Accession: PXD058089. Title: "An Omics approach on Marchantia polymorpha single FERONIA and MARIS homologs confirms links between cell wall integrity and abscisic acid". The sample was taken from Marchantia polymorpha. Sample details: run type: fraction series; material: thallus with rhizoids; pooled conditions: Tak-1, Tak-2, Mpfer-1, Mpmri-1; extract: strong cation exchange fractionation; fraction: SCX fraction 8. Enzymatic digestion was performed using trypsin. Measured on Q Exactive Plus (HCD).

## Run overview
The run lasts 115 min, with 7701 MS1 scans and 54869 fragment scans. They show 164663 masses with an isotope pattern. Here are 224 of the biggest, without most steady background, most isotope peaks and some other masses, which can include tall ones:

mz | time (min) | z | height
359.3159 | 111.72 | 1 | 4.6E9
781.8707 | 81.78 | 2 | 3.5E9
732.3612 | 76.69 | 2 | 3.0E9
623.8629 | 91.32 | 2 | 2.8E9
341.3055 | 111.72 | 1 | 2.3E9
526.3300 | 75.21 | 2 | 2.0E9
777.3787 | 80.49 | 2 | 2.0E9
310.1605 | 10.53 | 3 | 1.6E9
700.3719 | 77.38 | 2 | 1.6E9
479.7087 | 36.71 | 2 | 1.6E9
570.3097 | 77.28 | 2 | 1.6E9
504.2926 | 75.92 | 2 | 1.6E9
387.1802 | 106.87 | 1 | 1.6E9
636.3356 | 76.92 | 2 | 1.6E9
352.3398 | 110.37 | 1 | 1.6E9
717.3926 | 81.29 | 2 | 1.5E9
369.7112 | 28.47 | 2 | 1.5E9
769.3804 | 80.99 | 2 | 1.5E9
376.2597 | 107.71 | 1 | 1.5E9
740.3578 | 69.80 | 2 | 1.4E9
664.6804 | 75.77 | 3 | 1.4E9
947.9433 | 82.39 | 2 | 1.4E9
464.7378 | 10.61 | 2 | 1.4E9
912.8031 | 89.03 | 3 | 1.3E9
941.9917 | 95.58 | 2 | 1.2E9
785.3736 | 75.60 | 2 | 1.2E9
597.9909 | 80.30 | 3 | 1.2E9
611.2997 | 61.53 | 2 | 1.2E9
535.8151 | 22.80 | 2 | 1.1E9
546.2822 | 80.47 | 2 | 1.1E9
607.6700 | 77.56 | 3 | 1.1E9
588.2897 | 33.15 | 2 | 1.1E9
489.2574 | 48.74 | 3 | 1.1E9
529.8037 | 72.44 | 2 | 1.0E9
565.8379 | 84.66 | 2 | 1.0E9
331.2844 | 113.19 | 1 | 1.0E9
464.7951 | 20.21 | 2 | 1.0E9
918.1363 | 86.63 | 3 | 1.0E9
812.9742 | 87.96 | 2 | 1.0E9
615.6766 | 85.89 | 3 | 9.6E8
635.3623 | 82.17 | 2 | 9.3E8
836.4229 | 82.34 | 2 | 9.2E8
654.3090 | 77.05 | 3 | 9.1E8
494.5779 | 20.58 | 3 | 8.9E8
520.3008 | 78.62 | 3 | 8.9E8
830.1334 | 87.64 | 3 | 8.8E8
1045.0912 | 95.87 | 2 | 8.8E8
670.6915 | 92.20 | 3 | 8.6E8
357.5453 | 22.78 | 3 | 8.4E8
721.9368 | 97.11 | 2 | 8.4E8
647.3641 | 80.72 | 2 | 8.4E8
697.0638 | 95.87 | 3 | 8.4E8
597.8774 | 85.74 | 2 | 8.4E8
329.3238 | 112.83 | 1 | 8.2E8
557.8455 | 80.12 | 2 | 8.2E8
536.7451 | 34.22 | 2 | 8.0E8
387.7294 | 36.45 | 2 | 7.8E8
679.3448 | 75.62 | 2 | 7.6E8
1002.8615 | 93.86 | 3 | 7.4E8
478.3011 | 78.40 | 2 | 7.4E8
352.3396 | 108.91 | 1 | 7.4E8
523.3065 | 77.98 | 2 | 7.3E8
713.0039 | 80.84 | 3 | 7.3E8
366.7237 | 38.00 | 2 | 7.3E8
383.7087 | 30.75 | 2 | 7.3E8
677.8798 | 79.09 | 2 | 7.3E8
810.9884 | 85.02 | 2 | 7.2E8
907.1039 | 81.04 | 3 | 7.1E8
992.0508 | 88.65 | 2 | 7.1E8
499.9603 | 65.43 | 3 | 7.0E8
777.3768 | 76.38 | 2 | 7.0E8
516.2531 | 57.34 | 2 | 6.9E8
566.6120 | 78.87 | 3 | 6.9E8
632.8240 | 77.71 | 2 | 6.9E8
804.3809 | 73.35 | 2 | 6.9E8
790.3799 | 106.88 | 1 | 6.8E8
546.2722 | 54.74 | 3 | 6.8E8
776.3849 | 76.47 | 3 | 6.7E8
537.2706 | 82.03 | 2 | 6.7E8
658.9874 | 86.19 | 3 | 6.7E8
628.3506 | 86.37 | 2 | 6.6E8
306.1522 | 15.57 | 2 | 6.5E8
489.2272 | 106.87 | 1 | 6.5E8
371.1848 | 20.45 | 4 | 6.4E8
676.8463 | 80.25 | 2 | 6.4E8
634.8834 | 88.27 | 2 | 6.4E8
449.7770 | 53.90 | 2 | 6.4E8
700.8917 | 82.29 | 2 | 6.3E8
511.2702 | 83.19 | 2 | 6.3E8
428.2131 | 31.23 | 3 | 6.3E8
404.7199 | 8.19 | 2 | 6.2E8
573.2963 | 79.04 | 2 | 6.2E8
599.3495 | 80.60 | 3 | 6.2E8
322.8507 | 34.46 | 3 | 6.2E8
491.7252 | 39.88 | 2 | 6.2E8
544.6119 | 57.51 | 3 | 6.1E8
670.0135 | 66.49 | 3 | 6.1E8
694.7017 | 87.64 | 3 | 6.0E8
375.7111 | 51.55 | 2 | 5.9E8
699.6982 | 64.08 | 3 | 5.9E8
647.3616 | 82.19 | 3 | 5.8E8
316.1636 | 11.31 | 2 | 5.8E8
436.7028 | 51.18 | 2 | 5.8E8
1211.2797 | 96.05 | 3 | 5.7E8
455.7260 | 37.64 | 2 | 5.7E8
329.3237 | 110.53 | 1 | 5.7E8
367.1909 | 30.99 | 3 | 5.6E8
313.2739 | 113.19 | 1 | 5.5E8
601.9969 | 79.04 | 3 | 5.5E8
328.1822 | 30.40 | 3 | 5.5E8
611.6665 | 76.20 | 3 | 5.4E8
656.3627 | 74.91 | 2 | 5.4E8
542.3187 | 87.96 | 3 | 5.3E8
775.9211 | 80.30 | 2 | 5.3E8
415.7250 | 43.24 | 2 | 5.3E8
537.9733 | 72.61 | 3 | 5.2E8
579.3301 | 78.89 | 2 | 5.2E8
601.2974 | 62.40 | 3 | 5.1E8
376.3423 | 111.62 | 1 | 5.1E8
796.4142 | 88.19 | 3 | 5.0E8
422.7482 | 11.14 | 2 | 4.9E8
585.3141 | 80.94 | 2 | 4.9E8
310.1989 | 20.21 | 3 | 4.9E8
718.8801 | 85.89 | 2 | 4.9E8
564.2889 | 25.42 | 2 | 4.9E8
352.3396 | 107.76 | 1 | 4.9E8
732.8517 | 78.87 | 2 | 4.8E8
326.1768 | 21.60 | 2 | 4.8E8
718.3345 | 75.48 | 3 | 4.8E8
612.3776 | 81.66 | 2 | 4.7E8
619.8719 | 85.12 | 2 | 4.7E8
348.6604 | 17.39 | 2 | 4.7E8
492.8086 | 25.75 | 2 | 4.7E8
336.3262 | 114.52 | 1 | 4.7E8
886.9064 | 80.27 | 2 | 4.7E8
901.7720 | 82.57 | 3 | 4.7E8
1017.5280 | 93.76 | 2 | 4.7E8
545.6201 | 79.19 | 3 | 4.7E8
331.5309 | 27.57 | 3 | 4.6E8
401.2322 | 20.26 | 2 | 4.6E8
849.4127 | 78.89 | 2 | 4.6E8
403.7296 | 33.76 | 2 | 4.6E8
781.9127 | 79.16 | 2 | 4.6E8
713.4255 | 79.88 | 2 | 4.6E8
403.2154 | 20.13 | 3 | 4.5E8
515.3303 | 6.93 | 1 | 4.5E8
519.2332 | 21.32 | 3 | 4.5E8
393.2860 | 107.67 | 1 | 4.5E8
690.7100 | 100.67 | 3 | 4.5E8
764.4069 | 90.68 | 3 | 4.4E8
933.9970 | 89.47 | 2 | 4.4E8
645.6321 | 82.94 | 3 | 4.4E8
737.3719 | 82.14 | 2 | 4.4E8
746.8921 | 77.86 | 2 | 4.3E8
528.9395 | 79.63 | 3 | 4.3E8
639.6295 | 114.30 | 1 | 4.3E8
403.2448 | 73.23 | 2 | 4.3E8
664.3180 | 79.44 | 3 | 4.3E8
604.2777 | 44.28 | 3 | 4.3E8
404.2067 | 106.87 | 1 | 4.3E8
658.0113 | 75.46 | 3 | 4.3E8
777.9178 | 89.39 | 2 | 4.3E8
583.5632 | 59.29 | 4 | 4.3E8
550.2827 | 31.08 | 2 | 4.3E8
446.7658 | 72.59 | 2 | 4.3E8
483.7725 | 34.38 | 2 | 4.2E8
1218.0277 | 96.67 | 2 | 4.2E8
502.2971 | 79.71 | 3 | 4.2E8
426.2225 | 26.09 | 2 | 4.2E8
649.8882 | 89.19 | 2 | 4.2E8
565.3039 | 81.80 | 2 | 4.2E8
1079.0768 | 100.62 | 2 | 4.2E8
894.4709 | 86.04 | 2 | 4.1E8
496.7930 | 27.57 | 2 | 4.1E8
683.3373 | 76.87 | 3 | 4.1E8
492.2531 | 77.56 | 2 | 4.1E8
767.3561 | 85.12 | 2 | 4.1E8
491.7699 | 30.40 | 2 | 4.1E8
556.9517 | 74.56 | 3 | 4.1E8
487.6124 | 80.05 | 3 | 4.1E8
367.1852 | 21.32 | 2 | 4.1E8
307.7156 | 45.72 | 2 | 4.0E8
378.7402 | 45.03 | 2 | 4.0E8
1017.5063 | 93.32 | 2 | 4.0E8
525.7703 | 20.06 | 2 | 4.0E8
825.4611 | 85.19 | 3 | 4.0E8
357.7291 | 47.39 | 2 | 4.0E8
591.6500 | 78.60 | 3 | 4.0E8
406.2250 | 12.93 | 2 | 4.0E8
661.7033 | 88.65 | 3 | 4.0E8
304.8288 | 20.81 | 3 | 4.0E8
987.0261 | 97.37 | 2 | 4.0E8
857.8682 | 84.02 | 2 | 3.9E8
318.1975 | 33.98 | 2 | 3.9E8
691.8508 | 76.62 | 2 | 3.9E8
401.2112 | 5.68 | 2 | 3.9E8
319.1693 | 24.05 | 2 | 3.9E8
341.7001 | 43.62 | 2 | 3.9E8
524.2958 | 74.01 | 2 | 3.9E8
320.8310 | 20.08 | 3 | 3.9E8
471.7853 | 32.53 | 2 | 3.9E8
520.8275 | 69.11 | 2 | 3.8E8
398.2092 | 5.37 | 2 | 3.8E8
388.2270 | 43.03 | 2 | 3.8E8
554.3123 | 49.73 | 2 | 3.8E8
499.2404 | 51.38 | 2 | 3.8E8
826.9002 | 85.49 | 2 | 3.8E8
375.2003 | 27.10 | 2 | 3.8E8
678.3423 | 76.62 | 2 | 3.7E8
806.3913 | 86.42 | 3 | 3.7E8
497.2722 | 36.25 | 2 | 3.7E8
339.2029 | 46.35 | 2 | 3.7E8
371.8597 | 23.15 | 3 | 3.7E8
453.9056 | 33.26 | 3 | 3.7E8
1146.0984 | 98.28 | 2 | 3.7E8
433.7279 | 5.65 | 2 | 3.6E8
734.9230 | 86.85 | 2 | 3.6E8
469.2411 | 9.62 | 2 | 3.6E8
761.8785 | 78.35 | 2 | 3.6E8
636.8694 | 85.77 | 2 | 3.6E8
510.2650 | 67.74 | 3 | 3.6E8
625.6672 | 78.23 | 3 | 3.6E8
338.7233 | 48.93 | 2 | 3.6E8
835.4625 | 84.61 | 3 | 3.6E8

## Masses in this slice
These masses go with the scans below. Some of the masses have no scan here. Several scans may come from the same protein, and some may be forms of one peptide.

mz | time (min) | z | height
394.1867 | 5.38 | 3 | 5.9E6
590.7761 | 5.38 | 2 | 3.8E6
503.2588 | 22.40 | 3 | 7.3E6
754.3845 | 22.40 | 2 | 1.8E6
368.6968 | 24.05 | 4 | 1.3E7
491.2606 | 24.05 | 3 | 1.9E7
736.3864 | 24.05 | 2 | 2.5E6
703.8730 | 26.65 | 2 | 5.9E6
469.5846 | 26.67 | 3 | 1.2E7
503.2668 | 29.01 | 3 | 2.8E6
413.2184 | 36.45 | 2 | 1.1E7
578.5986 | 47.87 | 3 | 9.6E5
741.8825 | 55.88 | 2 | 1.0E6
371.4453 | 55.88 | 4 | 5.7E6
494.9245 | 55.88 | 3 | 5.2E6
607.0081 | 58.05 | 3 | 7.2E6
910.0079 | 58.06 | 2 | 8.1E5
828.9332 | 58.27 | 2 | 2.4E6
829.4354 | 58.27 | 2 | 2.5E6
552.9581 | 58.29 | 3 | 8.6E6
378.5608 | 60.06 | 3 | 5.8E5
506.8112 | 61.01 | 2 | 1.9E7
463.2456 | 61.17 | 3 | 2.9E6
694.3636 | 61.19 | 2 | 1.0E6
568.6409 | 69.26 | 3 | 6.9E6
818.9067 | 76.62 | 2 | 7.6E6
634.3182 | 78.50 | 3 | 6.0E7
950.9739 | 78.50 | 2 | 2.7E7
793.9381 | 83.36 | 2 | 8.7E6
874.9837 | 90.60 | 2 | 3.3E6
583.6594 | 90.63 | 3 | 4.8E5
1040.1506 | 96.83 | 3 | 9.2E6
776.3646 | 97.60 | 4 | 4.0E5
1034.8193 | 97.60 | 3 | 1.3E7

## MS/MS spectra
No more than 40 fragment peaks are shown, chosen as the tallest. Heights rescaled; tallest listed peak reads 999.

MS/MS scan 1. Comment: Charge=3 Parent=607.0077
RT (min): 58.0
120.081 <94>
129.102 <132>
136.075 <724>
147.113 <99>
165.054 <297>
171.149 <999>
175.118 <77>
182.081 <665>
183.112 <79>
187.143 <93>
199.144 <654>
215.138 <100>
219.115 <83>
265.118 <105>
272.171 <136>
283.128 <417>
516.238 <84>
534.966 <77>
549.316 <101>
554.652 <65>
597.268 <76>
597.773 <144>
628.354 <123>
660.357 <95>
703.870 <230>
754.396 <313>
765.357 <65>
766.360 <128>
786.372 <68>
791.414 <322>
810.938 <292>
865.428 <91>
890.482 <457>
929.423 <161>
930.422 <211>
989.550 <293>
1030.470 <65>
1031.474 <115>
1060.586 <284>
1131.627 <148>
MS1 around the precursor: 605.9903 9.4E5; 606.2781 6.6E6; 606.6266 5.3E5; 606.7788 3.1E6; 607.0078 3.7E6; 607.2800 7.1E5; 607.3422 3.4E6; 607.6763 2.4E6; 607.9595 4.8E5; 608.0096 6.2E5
Explained peaks:
175.118  y1 +R
272.171  y2 +P
628.354  y5 +NNK
791.414  y6 +Y
890.482  y7 +V
989.550  y8 +V
1060.586  y9 +A
1131.627  y10 +A
660.357  y12++ +ST
703.870  y13++ +S
754.396  y14++ +T
810.938  y15++ +L
199.144  b2 +VV
171.149  a2
187.143  int(LT-CO)
215.138  int(LT)
136.075  imm. Y
Best hit: VVLTSSTAAVVYNNKPR - 0.99

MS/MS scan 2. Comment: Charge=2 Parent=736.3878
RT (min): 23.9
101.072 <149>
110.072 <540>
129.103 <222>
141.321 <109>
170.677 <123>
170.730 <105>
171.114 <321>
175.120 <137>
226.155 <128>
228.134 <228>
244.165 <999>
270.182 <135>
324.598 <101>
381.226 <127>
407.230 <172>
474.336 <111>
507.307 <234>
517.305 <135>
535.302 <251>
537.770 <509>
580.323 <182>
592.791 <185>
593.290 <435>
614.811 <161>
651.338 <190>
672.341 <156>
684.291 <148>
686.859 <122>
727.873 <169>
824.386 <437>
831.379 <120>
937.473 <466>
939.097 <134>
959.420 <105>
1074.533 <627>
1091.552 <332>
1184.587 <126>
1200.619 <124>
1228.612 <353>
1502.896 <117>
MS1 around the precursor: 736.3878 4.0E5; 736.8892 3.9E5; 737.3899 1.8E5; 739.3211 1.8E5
Explained peaks:
244.165  y2 +PK
381.226  y3 +H
580.323  y5 +AQ
824.386  y7 +DE
937.473  y8 +I
1074.533  y9 +H
537.770  y9++
651.338  y11++ +VQ
686.859  y12++ +A
171.114  b2 +VA
270.182  b3 +V
535.302  b5 +QH
1091.552  b10
1228.612  b11 +H
614.811  b11++
129.103  y1-H2O
226.155  y2-H2O
1184.587  y10-H2O
592.791  y10-H2O++
593.290  y10-NH3++
507.307  a5
1200.619  a11
727.873  parent-NH3++
228.134  int(VQ)
101.072  imm. Q
110.072  imm. H
Best hit: VAVQHIDEAQHPK - 0.99

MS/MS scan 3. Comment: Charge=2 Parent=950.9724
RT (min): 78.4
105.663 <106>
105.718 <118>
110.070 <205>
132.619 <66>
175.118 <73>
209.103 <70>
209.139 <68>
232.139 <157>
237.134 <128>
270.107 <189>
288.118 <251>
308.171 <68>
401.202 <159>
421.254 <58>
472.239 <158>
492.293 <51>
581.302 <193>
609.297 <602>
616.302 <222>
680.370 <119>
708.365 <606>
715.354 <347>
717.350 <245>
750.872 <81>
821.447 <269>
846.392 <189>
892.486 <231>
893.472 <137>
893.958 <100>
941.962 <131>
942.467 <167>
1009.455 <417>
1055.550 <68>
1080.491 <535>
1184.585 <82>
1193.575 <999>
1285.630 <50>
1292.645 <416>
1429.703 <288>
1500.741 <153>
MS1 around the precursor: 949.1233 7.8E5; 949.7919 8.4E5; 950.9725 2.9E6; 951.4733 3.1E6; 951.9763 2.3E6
Explained peaks:
175.118  y1 +R
232.139  y2 +G
616.302  y6
717.350  y7 +T
846.392  y8 +E
1009.455  y9 +Y
1080.491  y10 +A
1193.575  y11 +L
1292.645  y12 +V
1429.703  y13 +H
715.354  y13++
1500.741  y14 +A
750.872  y14++
288.118  b3 +DTA
401.202  b4 +L
472.239  b5 +A
609.297  b6 +H
708.365  b7 +V
821.447  b8 +L
892.486  b9 +A
1055.550  b10 +Y
1184.585  b11 +E
1285.630  b12 +T
270.107  b3-H2O
581.302  a6
680.370  a7
941.962  parent-H2O++
209.103  int(AH)
209.139  int(HV-CO)
237.134  int(HV)
308.171  int(AHV)
421.254  int(LAHV)
110.070  imm. H
942.467  parent-H2O++ 13C
Best hit: DTALAHVLAYETPSAEGR - 0.99

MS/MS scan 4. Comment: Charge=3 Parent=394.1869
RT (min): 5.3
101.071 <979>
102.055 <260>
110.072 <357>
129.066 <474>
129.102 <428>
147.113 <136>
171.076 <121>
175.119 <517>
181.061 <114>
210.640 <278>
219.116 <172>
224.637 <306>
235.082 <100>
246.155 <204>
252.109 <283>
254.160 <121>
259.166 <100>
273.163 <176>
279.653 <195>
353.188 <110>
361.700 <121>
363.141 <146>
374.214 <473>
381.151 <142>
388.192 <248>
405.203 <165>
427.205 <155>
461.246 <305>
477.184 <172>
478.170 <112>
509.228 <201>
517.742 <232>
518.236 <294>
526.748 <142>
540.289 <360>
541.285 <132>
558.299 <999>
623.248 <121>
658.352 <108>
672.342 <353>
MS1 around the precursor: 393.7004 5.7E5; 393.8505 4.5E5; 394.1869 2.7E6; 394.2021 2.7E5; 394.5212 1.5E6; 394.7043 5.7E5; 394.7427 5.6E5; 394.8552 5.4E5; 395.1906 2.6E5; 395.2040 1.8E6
Explained peaks:
175.119  y1 +R
246.155  y2 +A
374.214  y3 +Q
461.246  y4 +S
558.299  y5 +P
279.653  y5++
672.342  y6 +N
405.203  y7++ +H
526.748  y9++ +EN
129.066  b2 +GA
623.248  b6
540.289  y5-H2O
517.742  y9-H2O++
518.236  y9-NH3++
101.071  a2
252.109  int(NH)
363.141  int(ENH-H2O)
381.151  int(ENH)
102.055  imm. E
110.072  imm. H
Best hit: GAENHNPSQAR - 0.99

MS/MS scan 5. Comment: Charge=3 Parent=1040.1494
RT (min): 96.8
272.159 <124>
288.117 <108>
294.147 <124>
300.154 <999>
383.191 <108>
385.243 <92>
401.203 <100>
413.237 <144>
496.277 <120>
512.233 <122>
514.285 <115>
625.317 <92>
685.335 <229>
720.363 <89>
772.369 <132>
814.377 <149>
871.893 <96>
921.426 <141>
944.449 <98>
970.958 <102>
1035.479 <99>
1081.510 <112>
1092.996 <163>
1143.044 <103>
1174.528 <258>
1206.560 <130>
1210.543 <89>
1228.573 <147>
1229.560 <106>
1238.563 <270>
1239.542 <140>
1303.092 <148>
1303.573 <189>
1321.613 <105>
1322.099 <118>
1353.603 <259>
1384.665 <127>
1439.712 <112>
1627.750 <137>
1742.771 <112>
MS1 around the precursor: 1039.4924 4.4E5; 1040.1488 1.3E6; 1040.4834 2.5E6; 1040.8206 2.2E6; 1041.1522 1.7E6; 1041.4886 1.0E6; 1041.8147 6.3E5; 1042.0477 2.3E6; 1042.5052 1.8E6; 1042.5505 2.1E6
Explained peaks:
294.147  y2 +M[Oxidation]K
685.335  y5 +PFF
772.369  y6 +S
944.449  y8 +TA
1081.510  y9 +H
1228.573  y10 +F
1384.665  y12 +GV
1627.750  y15 +GAD
814.377  y15++
1742.771  y16 +D
871.893  y16++
921.426  y17++ +V
970.958  y18++ +V
1035.479  y19++ +E
1092.996  y20++ +D
1174.528  y21++ +Y
1238.563  y23++ +GA
1353.603  y25++ +TE
300.154  b3 +ADL
413.237  b4 +L
514.285  b5 +T
1206.560  y23-CH4SO++
1229.560  y23-H2O++
496.277  b5-H2O
625.317  b6-H2O
272.159  a3
385.243  a4
288.117  int(TEG)
401.203  int(LTEG)
Best hit: ADLLTEGAYDEVVDGADGVFHTASPFFM[Oxidation]K - 0.99

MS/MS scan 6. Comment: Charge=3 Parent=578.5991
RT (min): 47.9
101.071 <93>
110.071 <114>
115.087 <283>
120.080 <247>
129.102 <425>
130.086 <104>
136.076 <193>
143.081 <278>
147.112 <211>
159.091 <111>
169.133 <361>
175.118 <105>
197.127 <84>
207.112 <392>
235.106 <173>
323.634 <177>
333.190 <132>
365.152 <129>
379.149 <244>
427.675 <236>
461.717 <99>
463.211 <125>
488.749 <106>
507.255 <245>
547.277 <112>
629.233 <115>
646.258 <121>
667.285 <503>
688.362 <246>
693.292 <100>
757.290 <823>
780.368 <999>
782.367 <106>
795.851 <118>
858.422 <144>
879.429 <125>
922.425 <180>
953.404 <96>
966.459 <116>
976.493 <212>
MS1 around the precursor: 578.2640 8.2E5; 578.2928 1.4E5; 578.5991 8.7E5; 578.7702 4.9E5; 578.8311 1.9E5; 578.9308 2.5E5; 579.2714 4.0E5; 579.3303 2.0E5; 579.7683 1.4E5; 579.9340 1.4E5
Explained peaks:
147.112  y1 +K
333.190  y2 +W
507.255  y4 +SS
667.285  y5 +C[Carbamidomethyl]
780.368  y6 +L
879.429  y7 +V
976.493  y8 +P
488.749  y8++
795.851  y13++
143.081  b2 +AA
629.233  b6
757.290  b7 +Q
379.149  b7++
427.675  b8++ +P
953.404  b9 +V
129.102  y1-H2O
130.086  y1-NH3
693.292  b7-CH4SO
115.087  a2
169.133  int(PV-CO)
197.127  int(PV)
101.071  imm. Q
110.071  imm. H
159.091  imm. W
Best hit: AAM[Oxidation]SHDQPVLC[Carbamidomethyl]SSWK selected as M+1 - 0.85; AAMSH[Oxidation]DQPVLC[Carbamidomethyl]SSWK selected as M+1 - 0.10
The peaks do not settle the modification site.

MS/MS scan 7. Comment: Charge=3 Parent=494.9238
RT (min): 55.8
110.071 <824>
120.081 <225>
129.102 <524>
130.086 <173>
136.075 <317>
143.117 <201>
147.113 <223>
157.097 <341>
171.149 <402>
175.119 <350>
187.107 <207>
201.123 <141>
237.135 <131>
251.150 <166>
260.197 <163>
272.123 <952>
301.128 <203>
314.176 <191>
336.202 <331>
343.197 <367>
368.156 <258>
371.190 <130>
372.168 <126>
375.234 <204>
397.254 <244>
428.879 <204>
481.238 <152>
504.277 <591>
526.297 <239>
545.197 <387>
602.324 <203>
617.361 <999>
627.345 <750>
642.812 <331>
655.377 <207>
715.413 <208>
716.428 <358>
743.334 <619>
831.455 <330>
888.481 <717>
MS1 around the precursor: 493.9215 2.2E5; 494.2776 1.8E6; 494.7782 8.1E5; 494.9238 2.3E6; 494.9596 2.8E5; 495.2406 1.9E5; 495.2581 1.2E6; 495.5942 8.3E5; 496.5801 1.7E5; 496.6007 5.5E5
Explained peaks:
147.113  y1 +K
260.197  y2 +L
397.254  y3 +H
526.297  y4 +E
627.345  y5 +T
314.176  y5++
642.812  y10++
428.879  y10+++
336.202  b3 +VVH
743.334  b6 +YED
372.168  b6++
129.102  y1-H2O
130.086  y1-NH3
171.149  a2
368.156  int(TEH)
481.238  int(ITEH)
545.197  int(HYED)
110.071  imm. H
136.075  imm. Y
Best hit: VVHYEDITEHLK - 0.99

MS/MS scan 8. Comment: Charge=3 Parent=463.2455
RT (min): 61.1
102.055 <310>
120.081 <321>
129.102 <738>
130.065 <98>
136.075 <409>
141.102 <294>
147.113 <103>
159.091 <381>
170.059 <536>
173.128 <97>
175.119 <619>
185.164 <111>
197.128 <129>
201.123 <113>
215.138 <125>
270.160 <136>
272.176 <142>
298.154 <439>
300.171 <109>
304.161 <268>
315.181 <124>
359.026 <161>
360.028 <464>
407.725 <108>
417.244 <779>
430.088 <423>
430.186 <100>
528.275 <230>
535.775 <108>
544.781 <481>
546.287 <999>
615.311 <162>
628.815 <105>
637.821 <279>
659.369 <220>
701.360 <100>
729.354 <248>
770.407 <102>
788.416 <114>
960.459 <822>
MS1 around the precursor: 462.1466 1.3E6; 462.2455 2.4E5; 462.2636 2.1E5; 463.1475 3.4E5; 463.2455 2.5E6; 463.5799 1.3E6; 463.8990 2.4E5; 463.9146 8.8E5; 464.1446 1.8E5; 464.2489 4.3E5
Explained peaks:
175.119  y1 +R
304.161  y2 +E
417.244  y3 +L
546.287  y4 +E
659.369  y5 +L
788.416  y6 +E
960.459  y8 +GD
544.781  y9++ +K
637.821  y10++ +W
300.171  b2 +IW
729.354  b6
528.275  y4-H2O
770.407  y6-H2O
535.775  y9-H2O++
628.815  y10-H2O++
272.176  a2
701.360  a6
315.181  int(WK)
102.055  imm. E
159.091  imm. W
Best hit: IWKGDELELER - 0.99

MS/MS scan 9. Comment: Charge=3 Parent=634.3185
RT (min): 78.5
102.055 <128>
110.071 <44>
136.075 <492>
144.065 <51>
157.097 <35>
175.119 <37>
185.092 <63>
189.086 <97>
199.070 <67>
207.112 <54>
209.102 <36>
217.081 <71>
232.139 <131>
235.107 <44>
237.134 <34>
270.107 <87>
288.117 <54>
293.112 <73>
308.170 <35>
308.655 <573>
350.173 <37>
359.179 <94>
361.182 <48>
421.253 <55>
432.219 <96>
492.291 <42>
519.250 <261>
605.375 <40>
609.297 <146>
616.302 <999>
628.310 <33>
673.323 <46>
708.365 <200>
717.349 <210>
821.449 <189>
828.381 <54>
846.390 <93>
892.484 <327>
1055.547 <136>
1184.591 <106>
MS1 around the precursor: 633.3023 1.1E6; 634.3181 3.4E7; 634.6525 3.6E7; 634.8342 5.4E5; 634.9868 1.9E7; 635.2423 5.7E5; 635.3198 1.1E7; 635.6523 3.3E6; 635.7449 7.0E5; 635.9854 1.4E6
The same neutral mass as scan 3, in a different charge state and at about the same time. Recurring here: scan 3's b9, b10, b11, y1, y2, y6, y7 and y8.
Explained peaks:
175.119  y1 +R
232.139  y2 +G
361.182  y3 +E
432.219  y4 +A
519.250  y5 +S
616.302  y6 +P
308.655  y6++
717.349  y7 +T
359.179  y7++
846.390  y8 +E
217.081  b2 +DT
288.117  b3 +A
609.297  b6 +LAH
708.365  b7 +V
821.449  b8 +L
892.484  b9 +A
1055.547  b10 +Y
1184.591  b11 +E
350.173  y7-H2O++
828.381  y8-H2O
199.070  b2-H2O
270.107  b3-H2O
189.086  a2
628.310  parent-H2O+++
157.097  int(PS-CO)
185.092  int(PS)
207.112  int(AY-CO)
209.102  int(AH)
235.107  int(AY)
237.134  int(HV)
293.112  int(YE)
308.170  int(AHV)
421.253  int(LAHV)
102.055  imm. E
110.071  imm. H
136.075  imm. Y
Best hit: DTALAHVLAYETPSAEGR - 0.99

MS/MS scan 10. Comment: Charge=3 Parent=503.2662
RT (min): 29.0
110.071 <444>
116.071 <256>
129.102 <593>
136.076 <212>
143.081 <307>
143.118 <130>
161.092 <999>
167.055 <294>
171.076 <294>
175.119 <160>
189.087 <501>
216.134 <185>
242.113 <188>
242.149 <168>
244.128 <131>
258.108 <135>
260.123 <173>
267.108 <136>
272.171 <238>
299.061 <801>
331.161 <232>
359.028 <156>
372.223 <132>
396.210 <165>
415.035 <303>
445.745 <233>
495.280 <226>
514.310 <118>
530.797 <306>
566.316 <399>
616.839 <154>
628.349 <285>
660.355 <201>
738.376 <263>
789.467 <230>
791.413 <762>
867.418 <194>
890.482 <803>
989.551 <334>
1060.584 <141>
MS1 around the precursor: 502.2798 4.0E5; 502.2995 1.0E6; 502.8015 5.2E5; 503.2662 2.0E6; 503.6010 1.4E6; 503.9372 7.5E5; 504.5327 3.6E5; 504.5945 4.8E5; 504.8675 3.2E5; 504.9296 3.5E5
Compared with scan 1, this peptide measures about 311.22 Da lighter. The peaks in common include that scan's y1, y2, y5, y6, y7, y8, y9 and y12++.
Explained peaks:
175.119  y1 +R
272.171  y2 +P
514.310  y4 +NK
628.349  y5 +N
791.413  y6 +Y
396.210  y6++
890.482  y7 +V
445.745  y7++
989.551  y8 +V
495.280  y8++
1060.584  y9 +A
530.797  y9++
566.316  y10++ +A
616.839  y11++ +T
660.355  y12++ +S
189.087  b2 +TS
171.076  b2-H2O
258.108  b3-H2O
161.092  a2
143.081  int(AA)
242.113  int(STA-H2O)
242.149  int(AAV)
244.128  int(TAA)
260.123  int(STA)
331.161  int(STAA)
136.076  imm. Y
Best hit: TSSTAAVVYNNKPR - 0.99

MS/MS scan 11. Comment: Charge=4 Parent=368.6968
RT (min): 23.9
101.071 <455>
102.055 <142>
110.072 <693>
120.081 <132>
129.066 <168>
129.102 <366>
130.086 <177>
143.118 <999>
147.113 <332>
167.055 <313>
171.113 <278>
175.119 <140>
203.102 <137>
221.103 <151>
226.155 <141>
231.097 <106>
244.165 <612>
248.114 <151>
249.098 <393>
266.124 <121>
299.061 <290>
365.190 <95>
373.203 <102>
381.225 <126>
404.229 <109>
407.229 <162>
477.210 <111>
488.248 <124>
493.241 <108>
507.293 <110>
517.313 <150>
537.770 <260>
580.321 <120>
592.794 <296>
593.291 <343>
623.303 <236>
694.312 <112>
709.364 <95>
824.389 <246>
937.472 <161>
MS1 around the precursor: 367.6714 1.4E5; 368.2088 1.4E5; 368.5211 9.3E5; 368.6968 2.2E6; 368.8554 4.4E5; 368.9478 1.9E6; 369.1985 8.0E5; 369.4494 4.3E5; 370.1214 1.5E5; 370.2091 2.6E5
Same neutral mass as scan 2, in a different charge state and at about the same time. Recurring here: that scan's b2, y2, y3, y5, y7, y8 and y9++.
Explained peaks:
147.113  y1 +K
244.165  y2 +P
381.225  y3 +H
580.321  y5 +AQ
709.364  y6 +E
824.389  y7 +D
937.472  y8 +I
537.770  y9++ +H
171.113  b2 +VA
129.102  y1-H2O
130.086  y1-NH3
226.155  y2-H2O
592.794  y10-H2O++
593.291  y10-NH3++
373.203  b7-H2O++
143.118  a2
266.124  int(QH)
101.071  imm. Q
102.055  imm. E
110.072  imm. H
Best hit: VAVQHIDEAQHPK - 0.99

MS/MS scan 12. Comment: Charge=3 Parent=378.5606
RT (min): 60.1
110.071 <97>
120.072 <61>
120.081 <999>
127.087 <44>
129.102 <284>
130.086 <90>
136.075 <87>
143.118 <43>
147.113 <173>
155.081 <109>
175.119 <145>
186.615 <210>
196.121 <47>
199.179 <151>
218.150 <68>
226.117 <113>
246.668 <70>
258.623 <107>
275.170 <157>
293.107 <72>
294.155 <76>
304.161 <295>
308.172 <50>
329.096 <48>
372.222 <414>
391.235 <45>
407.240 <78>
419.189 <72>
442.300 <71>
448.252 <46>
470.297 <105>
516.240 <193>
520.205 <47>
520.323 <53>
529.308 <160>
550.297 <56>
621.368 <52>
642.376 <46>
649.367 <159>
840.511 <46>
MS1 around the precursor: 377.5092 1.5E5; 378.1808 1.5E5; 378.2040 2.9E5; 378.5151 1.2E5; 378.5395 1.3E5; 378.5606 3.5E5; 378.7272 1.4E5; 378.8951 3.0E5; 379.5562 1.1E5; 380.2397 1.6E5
Explained peaks:
147.113  y1 +K
218.150  y2 +A
275.170  y3 +G
372.222  y4 +P
186.615  y4++
840.511  y8
294.155  b3 +VGH
407.240  b4 +L
520.323  b5 +L
649.367  b6 +E
130.086  y1-NH3
129.102  a2
621.368  a6
226.117  int(PGA)
308.172  int(GHL)
110.071  imm. H
Best hit: VGHLLELPGAK - 0.99

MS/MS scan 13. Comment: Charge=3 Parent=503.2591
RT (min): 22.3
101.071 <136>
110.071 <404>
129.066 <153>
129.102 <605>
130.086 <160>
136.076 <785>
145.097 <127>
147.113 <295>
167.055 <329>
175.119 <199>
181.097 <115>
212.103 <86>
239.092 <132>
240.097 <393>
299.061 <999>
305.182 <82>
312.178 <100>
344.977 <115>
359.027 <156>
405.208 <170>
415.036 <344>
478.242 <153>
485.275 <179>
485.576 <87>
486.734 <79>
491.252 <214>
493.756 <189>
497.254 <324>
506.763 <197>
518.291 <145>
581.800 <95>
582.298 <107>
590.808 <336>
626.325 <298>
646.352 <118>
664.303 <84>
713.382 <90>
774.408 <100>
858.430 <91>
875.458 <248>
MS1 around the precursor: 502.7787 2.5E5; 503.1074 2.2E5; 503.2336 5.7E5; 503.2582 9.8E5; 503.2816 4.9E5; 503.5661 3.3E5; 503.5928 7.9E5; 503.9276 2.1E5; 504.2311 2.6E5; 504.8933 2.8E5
Explained peaks:
175.119  y1 +R
405.208  y3 +TE
518.291  y4 +L
646.352  y5 +Q
774.408  y6 +Q
875.458  y7 +T
506.763  y8++ +H
590.808  y10++ +PA
626.325  y11++ +A
858.430  y7-NH3
581.800  y10-H2O++
582.298  y10-NH3++
240.097  b2-NH3
478.242  b5-H2O
486.734  b9-H2O++
101.071  a1
497.254  parent-H2O+++
110.071  imm. H
Best hit: QQAPAHTQQLTER - 0.99

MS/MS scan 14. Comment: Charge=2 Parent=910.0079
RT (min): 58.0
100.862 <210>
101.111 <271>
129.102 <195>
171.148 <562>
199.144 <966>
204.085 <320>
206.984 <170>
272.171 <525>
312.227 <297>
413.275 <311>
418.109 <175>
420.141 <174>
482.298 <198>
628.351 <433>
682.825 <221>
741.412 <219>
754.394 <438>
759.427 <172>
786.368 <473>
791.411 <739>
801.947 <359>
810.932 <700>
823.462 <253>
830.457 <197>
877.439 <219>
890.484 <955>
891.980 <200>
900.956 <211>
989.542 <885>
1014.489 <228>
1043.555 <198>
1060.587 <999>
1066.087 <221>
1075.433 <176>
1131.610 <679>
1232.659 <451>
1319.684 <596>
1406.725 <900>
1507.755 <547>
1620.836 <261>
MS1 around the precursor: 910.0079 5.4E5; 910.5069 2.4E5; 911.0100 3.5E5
Same neutral mass as scan 1, at another charge and at about the same time. Shared peaks include scan 1's y5, y6, y7, y8, y9, y10, y14++ and y15++.
Explained peaks:
272.171  y2 +PR
628.351  y5 +NNK
791.411  y6 +Y
890.484  y7 +V
989.542  y8 +V
1060.587  y9 +A
1131.610  y10 +A
1232.659  y11 +T
1319.684  y12 +S
1406.725  y13 +S
1507.755  y14 +T
754.394  y14++
1620.836  y15 +L
810.932  y15++
199.144  b2 +VV
312.227  b3 +L
413.275  b4 +T
759.427  b8
830.457  b9 +A
1043.555  y9-NH3
801.947  y15-H2O++
482.298  b5-H2O
741.412  b8-H2O
171.148  a2
Best hit: VVLTSSTAAVVYNNKPR - 0.99

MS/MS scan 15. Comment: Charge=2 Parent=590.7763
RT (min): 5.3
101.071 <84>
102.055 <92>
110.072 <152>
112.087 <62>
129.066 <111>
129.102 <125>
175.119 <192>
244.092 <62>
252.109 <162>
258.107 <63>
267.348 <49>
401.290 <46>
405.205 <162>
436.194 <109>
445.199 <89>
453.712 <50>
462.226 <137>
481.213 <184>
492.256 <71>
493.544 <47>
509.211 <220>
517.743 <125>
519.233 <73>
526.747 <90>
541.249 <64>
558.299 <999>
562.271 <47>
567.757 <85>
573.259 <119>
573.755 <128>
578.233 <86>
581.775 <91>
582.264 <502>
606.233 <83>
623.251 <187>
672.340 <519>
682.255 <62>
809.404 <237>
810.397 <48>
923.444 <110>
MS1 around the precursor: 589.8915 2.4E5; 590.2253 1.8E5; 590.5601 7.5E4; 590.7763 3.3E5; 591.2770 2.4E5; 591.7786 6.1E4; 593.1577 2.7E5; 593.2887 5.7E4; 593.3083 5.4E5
The same neutral mass as scan 4, in a different charge state and at about the same time. Shared peaks include scan 4's b2, b6, y1, y5, y6, y7++ and y9++.
Explained peaks:
175.119  y1 +R
558.299  y5
672.340  y6 +N
809.404  y7 +H
405.205  y7++
923.444  y8 +N
462.226  y8++
526.747  y9++ +E
562.271  y10++ +A
129.066  b2 +GA
258.107  b3 +E
509.211  b5 +NH
623.251  b6 +N
453.712  y8-NH3++
517.743  y9-H2O++
101.071  a2
481.213  a5
581.775  parent-H2O++
582.264  parent-NH3++
244.092  int(EN)
252.109  int(NH)
436.194  int(HNPS)
102.055  imm. E
110.072  imm. H
112.087  imm. R-NH3
Best hit: GAENHNPSQAR - 0.99

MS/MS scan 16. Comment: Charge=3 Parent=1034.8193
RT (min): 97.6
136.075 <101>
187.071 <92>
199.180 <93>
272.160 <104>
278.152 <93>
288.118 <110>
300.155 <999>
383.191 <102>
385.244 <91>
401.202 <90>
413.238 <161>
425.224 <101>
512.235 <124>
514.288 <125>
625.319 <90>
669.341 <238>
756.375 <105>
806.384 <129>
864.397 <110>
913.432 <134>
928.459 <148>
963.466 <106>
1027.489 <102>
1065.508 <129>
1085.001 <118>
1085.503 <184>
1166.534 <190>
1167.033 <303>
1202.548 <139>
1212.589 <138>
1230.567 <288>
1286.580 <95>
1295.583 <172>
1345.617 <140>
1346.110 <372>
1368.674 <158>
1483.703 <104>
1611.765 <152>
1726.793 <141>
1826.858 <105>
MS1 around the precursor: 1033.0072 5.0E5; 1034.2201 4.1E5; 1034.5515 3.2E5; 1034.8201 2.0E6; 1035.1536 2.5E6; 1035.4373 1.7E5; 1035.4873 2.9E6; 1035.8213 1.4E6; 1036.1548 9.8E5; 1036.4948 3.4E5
Relative to scan 5, the neutral mass is about 15.99 Da lighter. Recurring here: that scan's b3, b4 and b5. Moved by the same mass: scan 5's y2 to 278.152, y5 to 669.341, y6 to 756.375, y8 to 928.459, y9 to 1065.508.
Explained peaks:
278.152  y2 +MK
425.224  y3 +F
669.341  y5 +PF
756.375  y6 +S
928.459  y8 +TA
1065.508  y9 +H
1212.589  y10 +F
1368.674  y12 +GV
1483.703  y13 +D
1611.765  y15 +GA
806.384  y15++
1726.793  y16 +D
913.432  y17++ +V
1027.489  y19++ +EV
1085.001  y20++ +D
1166.534  y21++ +Y
1230.567  y23++ +GA
1345.617  y25++ +TE
187.071  b2 +AD
300.155  b3 +L
413.238  b4 +L
514.288  b5 +T
1286.580  y24-NH3++
625.319  b6-H2O
272.160  a3
385.244  a4
288.118  int(TEG)
401.202  int(LTEG)
136.075  imm. Y
1085.503  y20++ 13C
1167.033  y21++ 13C
1346.110  y25++ 13C
Best hit: ADLLTEGAYDEVVDGADGVFHTASPFFMK - 0.99

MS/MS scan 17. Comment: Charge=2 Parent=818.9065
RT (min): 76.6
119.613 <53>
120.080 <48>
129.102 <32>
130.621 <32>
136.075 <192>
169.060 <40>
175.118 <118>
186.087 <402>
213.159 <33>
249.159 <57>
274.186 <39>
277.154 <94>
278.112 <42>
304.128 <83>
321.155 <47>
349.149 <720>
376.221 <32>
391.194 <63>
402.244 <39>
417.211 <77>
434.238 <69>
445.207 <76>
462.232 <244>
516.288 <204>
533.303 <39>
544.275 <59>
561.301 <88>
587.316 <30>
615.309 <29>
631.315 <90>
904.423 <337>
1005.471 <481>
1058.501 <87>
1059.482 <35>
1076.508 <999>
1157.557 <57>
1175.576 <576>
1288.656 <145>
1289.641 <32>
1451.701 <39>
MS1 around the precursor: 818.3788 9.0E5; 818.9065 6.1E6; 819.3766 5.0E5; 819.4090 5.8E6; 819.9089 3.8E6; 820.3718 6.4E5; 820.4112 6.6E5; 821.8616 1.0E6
Explained peaks:
175.118  y1 +R
274.186  y2 +V
402.244  y3 +Q
516.288  y4 +N
631.315  y5 +D
904.423  y7 +SW
1005.471  y8 +T
1076.508  y9 +A
1175.576  y10 +V
1288.656  y11 +L
186.087  b2 +AN
349.149  b3 +Y
462.232  b4 +L
561.301  b5 +V
1058.501  y9-H2O
1059.482  y9-NH3
1157.557  y10-H2O
169.060  b2-NH3
445.207  b4-NH3
544.275  b5-NH3
615.309  b6-NH3
321.155  a3
434.238  a4
533.303  a5
213.159  int(LV)
249.159  int(YL-CO)
277.154  int(YL)
278.112  int(NY)
376.221  int(YLV)
391.194  int(NYL)
136.075  imm. Y
Best hit: ANYLVATSWDNQVR - 0.99

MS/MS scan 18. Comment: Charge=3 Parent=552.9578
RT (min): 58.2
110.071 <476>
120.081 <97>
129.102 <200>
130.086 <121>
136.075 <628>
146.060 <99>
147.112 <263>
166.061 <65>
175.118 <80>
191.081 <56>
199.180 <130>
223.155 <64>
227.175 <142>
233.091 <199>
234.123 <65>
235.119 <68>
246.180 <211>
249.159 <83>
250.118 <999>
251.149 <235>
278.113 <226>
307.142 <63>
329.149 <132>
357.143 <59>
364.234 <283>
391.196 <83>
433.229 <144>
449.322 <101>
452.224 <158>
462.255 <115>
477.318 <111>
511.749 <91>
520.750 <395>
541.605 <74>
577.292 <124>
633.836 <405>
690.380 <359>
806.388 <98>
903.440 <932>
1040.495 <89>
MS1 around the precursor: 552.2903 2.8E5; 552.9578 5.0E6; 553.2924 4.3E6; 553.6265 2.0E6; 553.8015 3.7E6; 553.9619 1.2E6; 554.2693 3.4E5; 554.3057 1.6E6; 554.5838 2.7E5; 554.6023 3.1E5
Explained peaks:
147.112  y1 +K
246.180  y2 +V
462.255  y4 +SE
806.388  y7 +TQD
903.440  y8 +P
452.224  y8++
1040.495  y9 +H
520.750  y9++
633.836  y11++ +LL
690.380  y12++ +I
278.113  b2 +NY
391.196  b3 +I
129.102  y1-H2O
130.086  y1-NH3
511.749  y9-H2O++
250.118  a2
199.180  int(IL-CO)
223.155  int(LH-CO)
227.175  int(IL)
235.119  int(HP)
251.149  int(LH)
364.234  int(LLH)
477.318  int(ILLH)
110.071  imm. H
136.075  imm. Y
Best hit: NYILLHPTQDSEVK - 0.99

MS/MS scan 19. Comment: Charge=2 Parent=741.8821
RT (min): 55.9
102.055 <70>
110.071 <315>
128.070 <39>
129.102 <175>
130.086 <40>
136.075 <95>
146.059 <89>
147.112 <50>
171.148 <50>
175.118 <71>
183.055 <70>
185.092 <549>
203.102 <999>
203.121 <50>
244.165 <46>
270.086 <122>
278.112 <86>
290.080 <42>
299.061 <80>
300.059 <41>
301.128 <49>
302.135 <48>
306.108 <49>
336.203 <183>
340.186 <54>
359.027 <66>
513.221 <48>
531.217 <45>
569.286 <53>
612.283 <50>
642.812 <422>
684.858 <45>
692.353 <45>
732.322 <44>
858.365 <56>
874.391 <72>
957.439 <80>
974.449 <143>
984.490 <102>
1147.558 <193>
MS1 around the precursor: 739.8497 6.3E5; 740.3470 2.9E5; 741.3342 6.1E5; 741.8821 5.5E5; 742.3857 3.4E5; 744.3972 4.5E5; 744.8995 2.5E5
The same neutral mass as scan 7, at another charge and at about the same time. Recurring here: that scan's b3, y1 and y10++.
Explained peaks:
147.112  y1 +K
984.490  y8
1147.558  y9 +Y
642.812  y10++ +H
692.353  y11++ +V
336.203  b3 +VVH
612.283  b10++
129.102  y1-H2O
130.086  y1-NH3
171.148  a2
102.055  imm. E
110.071  imm. H
136.075  imm. Y
Best hit: VVHYEDITEHLK - 0.99

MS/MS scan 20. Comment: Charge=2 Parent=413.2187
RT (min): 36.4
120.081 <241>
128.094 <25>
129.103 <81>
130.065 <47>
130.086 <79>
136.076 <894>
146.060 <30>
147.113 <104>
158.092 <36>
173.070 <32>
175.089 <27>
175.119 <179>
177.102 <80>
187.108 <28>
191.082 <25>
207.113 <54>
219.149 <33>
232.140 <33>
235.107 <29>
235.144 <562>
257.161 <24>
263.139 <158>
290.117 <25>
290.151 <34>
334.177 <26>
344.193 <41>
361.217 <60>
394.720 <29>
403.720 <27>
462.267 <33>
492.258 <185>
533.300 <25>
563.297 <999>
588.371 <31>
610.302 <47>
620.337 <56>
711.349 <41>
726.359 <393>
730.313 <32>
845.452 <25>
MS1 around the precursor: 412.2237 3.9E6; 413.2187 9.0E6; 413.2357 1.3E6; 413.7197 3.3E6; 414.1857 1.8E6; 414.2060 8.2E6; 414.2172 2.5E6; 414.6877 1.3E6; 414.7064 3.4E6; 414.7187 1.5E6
Explained peaks:
175.119  y1 +R
361.217  y3 +SV
492.258  y4 +M
563.297  y5 +A
726.359  y6 +Y
263.139  b2 +VY
334.177  b3 +A
158.092  y1-NH3
257.161  y2-NH3
344.193  y3-NH3
235.144  a2
187.108  int(SV)
207.113  int(YA-CO)
235.107  int(YA)
290.117  int(AMS)
136.076  imm. Y
Best hit: VYAMSVR - 0.98

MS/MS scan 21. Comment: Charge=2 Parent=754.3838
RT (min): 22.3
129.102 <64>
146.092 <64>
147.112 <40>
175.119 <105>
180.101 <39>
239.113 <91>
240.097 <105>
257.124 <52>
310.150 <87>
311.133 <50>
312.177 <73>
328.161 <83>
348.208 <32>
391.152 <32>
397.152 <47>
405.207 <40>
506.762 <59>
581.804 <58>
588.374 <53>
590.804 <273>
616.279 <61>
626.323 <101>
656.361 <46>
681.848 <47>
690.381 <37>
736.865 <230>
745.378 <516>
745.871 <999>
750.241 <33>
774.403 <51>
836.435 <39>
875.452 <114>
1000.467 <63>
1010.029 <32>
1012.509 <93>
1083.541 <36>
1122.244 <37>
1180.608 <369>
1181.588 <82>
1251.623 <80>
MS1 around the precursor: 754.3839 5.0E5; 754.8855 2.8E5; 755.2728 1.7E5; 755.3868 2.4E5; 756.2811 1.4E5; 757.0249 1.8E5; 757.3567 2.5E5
The same neutral mass as scan 13, in a different charge state and at about the same time. Shared peaks include that scan's y1, y3, y6, y7, y8++, y10++ and y11++.
Explained peaks:
175.119  y1 +R
405.207  y3 +TE
774.403  y6 +QQL
875.452  y7 +T
1012.509  y8 +H
506.762  y8++
1083.541  y9 +A
1180.608  y10 +P
590.804  y10++
1251.623  y11 +A
626.323  y11++
257.124  b2 +QQ
328.161  b3 +A
581.804  y10-H2O++
681.848  y12-NH3++
239.113  b2-H2O
240.097  b2-NH3
310.150  b3-H2O
311.133  b3-NH3
616.279  b6-NH3
745.378  parent-H2O++
745.871  parent-NH3++
Best hit: QQAPAHTQQLTER - 0.99

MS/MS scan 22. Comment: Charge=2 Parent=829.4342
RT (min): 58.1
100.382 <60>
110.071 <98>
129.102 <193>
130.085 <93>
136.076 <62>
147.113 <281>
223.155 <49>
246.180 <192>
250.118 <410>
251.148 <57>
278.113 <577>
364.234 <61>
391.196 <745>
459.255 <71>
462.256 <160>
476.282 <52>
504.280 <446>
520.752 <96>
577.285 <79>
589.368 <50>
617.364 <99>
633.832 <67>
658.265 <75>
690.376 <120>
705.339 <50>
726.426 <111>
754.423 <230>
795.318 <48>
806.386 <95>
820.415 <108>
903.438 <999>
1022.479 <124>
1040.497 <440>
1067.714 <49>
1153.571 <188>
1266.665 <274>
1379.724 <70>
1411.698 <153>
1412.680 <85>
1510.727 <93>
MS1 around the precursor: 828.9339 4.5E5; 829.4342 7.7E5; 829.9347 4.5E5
Explained peaks:
147.113  y1 +K
246.180  y2 +V
462.256  y4 +SE
577.285  y5 +D
705.339  y6 +Q
806.386  y7 +T
903.438  y8 +P
1040.497  y9 +H
520.752  y9++
1153.571  y10 +L
1266.665  y11 +L
633.832  y11++
690.376  y12++ +I
278.113  b2 +NY
391.196  b3 +I
504.280  b4 +L
617.364  b5 +L
754.423  b6 +H
129.102  y1-H2O
130.085  y1-NH3
1022.479  y9-H2O
250.118  a2
476.282  a4
589.368  a5
726.426  a6
820.415  parent-NH3++
223.155  int(LH-CO)
251.148  int(LH)
364.234  int(LLH)
658.265  int(PTQDSE)
110.071  imm. H
136.076  imm. Y
Best hit: NYILLHPTQDSEVK selected as M+1 - 0.99

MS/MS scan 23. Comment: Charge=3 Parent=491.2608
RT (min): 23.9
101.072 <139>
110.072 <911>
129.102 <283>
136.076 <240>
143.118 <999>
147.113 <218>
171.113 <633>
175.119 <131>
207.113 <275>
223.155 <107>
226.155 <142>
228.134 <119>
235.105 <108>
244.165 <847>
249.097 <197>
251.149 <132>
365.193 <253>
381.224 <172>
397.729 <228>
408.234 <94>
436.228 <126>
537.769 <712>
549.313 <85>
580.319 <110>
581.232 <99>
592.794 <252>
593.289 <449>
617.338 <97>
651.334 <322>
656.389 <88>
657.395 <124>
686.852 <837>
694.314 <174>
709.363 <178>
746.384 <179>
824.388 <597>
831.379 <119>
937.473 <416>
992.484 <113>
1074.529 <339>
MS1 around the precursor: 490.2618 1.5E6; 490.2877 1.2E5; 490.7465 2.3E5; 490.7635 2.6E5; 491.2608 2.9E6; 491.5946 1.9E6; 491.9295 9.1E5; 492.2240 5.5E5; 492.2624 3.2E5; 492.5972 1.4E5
Same neutral mass as scan 2, at another charge and at about the same time. Shared peaks include scan 2's y3, y5, y7, y8, y9, y9++, y11++ and y12++.
Explained peaks:
147.113  y1 +K
244.165  y2 +P
381.224  y3 +H
580.319  y5 +AQ
709.363  y6 +E
824.388  y7 +D
937.473  y8 +I
1074.529  y9 +H
537.769  y9++
651.334  y11++ +VQ
686.852  y12++ +A
171.113  b2 +VA
129.102  y1-H2O
226.155  y2-H2O
592.794  y10-H2O++
593.289  y10-NH3++
746.384  b7-NH3
143.118  a2
223.155  int(HI-CO)
228.134  int(VQ)
251.149  int(HI)
365.193  int(VQH)
436.228  int(AVQH)
101.072  imm. Q
110.072  imm. H
Best hit: VAVQHIDEAQHPK - 0.99

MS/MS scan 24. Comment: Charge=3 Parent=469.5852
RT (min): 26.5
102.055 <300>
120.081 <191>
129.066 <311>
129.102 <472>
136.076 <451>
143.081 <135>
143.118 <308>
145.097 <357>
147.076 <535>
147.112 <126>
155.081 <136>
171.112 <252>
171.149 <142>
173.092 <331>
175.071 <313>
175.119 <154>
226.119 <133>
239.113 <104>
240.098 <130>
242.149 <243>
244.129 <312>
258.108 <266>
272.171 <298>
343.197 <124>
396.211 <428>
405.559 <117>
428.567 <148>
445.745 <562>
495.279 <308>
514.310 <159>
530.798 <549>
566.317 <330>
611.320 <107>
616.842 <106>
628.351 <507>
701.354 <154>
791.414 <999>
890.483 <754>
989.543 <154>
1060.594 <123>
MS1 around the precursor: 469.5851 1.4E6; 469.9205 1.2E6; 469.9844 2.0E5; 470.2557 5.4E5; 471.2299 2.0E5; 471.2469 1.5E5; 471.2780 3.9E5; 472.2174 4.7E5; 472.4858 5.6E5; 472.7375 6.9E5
Relative to scan 10, this peptide measures about 101.04 Da lighter. Shared peaks include that scan's y7, y7++, y8, y8++, y9, y9++, y10++ and y11++.
Explained peaks:
175.119  y1 +R
272.171  y2 +P
514.310  y4 +NK
628.351  y5 +N
791.414  y6 +Y
396.211  y6++
890.483  y7 +V
445.745  y7++
989.543  y8 +V
495.279  y8++
1060.594  y9 +A
530.798  y9++
566.317  y10++ +A
616.842  y11++ +T
175.071  b2 +SS
611.320  y5-NH3
258.108  b3-H2O
147.076  a2
143.081  int(AA)
143.118  int(AV-CO)
145.097  int(TA-CO)
155.081  int(TA-H2O)
171.112  int(AV)
173.092  int(TA)
226.119  int(TAA-H2O)
242.149  int(AAV)
244.129  int(TAA)
343.197  int(TAAV)
136.076  imm. Y
Best hit: SSTAAVVYNNKPR - 0.99

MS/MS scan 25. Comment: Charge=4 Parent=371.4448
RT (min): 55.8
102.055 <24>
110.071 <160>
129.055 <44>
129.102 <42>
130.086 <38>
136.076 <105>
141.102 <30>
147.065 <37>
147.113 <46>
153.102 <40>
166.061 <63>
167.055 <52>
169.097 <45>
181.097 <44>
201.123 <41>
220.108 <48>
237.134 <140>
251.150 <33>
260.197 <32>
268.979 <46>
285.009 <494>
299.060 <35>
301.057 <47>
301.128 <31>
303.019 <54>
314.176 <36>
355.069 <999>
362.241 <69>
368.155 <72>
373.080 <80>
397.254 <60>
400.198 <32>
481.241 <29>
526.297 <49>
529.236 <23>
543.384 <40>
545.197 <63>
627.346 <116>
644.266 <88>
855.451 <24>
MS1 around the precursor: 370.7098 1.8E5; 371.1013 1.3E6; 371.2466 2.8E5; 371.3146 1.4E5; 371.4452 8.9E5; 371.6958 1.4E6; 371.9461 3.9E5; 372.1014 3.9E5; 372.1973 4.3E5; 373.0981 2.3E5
The same neutral mass as scan 7, at another charge and at about the same time. The peaks in common include that scan's y1, y2, y3, y4, y5 and y5++.
Explained peaks:
147.113  y1 +K
260.197  y2 +L
397.254  y3 +H
526.297  y4 +E
627.346  y5 +T
314.176  y5++
855.451  y7 +DI
129.102  y1-H2O
130.086  y1-NH3
102.055  imm. E
110.071  imm. H
136.076  imm. Y
Best hit: VVHYEDITEHLK - 0.95

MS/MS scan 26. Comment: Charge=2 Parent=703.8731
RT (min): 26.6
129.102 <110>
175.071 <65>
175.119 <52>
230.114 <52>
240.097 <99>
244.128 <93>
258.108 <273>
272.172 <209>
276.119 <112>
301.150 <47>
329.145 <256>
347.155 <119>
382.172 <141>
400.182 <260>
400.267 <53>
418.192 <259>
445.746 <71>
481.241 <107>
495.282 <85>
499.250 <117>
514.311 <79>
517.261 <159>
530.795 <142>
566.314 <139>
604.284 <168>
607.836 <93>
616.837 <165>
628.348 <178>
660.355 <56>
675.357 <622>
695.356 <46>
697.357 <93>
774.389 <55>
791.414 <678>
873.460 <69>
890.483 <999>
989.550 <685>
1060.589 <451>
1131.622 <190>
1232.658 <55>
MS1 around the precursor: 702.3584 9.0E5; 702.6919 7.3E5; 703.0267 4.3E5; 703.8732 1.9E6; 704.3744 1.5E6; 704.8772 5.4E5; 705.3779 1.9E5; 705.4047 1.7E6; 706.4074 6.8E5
The same neutral mass as scan 24, at another charge and at about the same time. The peaks in common include that scan's y7, y7++, y8, y8++, y9, y9++, y10++ and y11++.
Explained peaks:
175.119  y1 +R
272.172  y2 +P
400.267  y3 +K
514.311  y4 +N
628.348  y5 +N
791.414  y6 +Y
890.483  y7 +V
445.746  y7++
989.550  y8 +V
495.282  y8++
1060.589  y9 +A
530.795  y9++
1131.622  y10 +A
566.314  y10++
1232.658  y11 +T
616.837  y11++
660.355  y12++ +S
175.071  b2 +SS
276.119  b3 +T
347.155  b4 +A
418.192  b5 +A
517.261  b6 +V
774.389  y6-NH3
873.460  y7-NH3
607.836  y11-H2O++
258.108  b3-H2O
329.145  b4-H2O
400.182  b5-H2O
499.250  b6-H2O
695.356  parent-NH3++
244.128  int(TAA)
Best hit: SSTAAVVYNNKPR - 0.99

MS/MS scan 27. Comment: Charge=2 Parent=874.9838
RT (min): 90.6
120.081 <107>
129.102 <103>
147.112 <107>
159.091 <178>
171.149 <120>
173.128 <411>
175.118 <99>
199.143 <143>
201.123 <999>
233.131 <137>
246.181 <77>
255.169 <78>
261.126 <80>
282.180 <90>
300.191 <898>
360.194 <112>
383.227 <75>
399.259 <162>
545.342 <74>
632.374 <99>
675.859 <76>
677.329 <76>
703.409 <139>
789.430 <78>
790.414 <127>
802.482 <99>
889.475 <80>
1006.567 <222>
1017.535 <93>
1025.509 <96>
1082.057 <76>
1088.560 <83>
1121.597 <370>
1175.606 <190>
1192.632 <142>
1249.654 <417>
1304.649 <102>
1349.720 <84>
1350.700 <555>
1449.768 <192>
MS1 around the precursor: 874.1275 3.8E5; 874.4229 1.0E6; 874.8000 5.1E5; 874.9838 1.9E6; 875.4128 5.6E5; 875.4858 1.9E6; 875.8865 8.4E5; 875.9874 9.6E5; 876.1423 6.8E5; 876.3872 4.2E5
Explained peaks:
147.112  y1 +K
246.181  y2 +V
802.482  y7
1006.567  y9 +GF
1121.597  y10 +N[Deamidated]
1192.632  y11 +A
1249.654  y12 +G
1350.700  y13 +T
675.859  y13++
1449.768  y14 +V
201.123  b2 +TV
300.191  b3 +V
399.259  b4 +V
129.102  y1-H2O
1175.606  y11-NH3
282.180  b3-H2O
173.128  a2
171.149  int(VV-CO)
199.143  int(VV)
120.081  imm. F
159.091  imm. W
Best hit: TVVVTGAN[Deamidated]GFIASWVVK - 0.99

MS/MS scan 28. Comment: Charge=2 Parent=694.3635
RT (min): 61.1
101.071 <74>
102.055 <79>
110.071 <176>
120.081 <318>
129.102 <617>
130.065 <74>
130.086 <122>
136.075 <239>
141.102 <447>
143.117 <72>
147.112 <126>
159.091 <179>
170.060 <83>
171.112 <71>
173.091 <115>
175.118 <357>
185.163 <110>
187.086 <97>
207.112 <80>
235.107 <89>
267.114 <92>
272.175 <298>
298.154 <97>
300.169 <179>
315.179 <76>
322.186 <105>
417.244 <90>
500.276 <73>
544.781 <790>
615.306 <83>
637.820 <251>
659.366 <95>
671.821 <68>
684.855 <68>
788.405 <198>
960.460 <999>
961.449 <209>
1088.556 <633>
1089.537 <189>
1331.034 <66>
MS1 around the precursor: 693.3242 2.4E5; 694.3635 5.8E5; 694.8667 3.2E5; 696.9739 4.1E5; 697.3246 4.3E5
The same neutral mass as scan 8, in a different charge state and at about the same time. Shared peaks include scan 8's b2, y1, y3, y5, y6, y8, y9++ and y10++.
Explained peaks:
175.118  y1 +R
417.244  y3 +LE
659.366  y5 +LE
788.405  y6 +E
960.460  y8 +GD
1088.556  y9 +K
544.781  y9++
637.820  y10++ +W
300.169  b2 +IW
272.175  a2
315.179  int(WK)
102.055  imm. E
159.091  imm. W
Best hit: IWKGDELELER - 0.99

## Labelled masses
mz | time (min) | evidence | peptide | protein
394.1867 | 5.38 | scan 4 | GAENHNPSQAR | Uncharacterized protein (A0A176WHS5)
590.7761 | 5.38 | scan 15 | GAENHNPSQAR | Uncharacterized protein (A0A176WHS5)
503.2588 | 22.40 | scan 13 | QQAPAHTQQLTER | Uncharacterized protein (A0A176WHS5)
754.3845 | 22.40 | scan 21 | QQAPAHTQQLTER | Uncharacterized protein (A0A176WHS5)
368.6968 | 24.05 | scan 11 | VAVQHIDEAQHPK | Uncharacterized protein (A0A176WHS5)
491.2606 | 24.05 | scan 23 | VAVQHIDEAQHPK | Uncharacterized protein (A0A176WHS5)
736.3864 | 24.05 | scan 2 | VAVQHIDEAQHPK | Uncharacterized protein (A0A176WHS5)
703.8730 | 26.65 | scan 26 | SSTAAVVYNNKPR | NAD-dependent epimerase/dehydratase domain-containing protein (A0A176WF21)
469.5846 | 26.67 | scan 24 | SSTAAVVYNNKPR | NAD-dependent epimerase/dehydratase domain-containing protein (A0A176WF21)
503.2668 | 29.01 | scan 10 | TSSTAAVVYNNKPR | NAD-dependent epimerase/dehydratase domain-containing protein (A0A176WF21)
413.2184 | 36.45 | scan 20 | VYAMSVR | Uncharacterized protein (A0A176WHS5)
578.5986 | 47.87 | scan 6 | AAM[Oxidation]SHDQPVLC[Carbamidomethyl]SSWK selected as M+1 (site uncertain) | Uncharacterized protein (A0A176WHS5)
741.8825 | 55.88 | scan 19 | VVHYEDITEHLK | NAD-dependent epimerase/dehydratase domain-containing protein (A0A176WF21)
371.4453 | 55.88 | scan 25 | VVHYEDITEHLK | NAD-dependent epimerase/dehydratase domain-containing protein (A0A176WF21)
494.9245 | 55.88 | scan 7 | VVHYEDITEHLK | NAD-dependent epimerase/dehydratase domain-containing protein (A0A176WF21)
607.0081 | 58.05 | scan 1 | VVLTSSTAAVVYNNKPR | NAD-dependent epimerase/dehydratase domain-containing protein (A0A176WF21)
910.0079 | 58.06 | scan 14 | VVLTSSTAAVVYNNKPR | NAD-dependent epimerase/dehydratase domain-containing protein (A0A176WF21)
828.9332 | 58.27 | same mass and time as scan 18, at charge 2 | NYILLHPTQDSEVK | Uncharacterized protein (A0A176WHS5)
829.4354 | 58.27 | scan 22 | NYILLHPTQDSEVK selected as M+1 | Uncharacterized protein (A0A176WHS5)
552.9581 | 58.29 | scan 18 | NYILLHPTQDSEVK | Uncharacterized protein (A0A176WHS5)
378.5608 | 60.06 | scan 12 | VGHLLELPGAK | NAD-dependent epimerase/dehydratase domain-containing protein (A0A176WF21)
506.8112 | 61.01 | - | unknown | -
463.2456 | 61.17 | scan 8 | IWKGDELELER | Uncharacterized protein (A0A176WQF5)
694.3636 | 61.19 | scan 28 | IWKGDELELER | Uncharacterized protein (A0A176WQF5)
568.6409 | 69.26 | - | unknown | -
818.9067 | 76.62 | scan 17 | ANYLVATSWDNQVR | Uncharacterized protein (A0A176WHS5)
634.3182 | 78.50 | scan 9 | DTALAHVLAYETPSAEGR | NAD-dependent epimerase/dehydratase domain-containing protein (A0A176WF21)
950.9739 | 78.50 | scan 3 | DTALAHVLAYETPSAEGR | NAD-dependent epimerase/dehydratase domain-containing protein (A0A176WF21)
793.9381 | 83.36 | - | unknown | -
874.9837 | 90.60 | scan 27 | TVVVTGAN[Deamidated]GFIASWVVK | NAD-dependent epimerase/dehydratase domain-containing protein (A0A176WF21)
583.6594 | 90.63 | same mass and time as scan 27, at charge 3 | TVVVTGAN[Deamidated]GFIASWVVK | NAD-dependent epimerase/dehydratase domain-containing protein (A0A176WF21)
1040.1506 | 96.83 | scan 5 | ADLLTEGAYDEVVDGADGVFHTASPFFM[Oxidation]K | NAD-dependent epimerase/dehydratase domain-containing protein (A0A176WF21)
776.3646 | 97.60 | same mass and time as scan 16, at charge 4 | ADLLTEGAYDEVVDGADGVFHTASPFFMK | NAD-dependent epimerase/dehydratase domain-containing protein (A0A176WF21)
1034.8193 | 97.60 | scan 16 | ADLLTEGAYDEVVDGADGVFHTASPFFMK | NAD-dependent epimerase/dehydratase domain-containing protein (A0A176WF21)

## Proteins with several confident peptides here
- Scans 1, 3, 5, 7, 9, 10, 12, 14, 16, 19, 24, 25, 26 and 27: 8 peptides of NAD-dependent epimerase/dehydratase domain-containing protein (AXG93_402s1490, A0A176WF21). These scans cover residues 8-24, 46-56, 64-92, 125-141, 234-251 and 258-269 of its 328 residues.
- Scans 2, 4, 6, 11, 13, 15, 17, 18, 20, 21, 22 and 23: 7 peptides of Uncharacterized protein (AXG93_374s1170, A0A176WHS5). These scans cover residues 38-51, 65-79, 143-162, 219-231 and 312-336 of its 347 residues.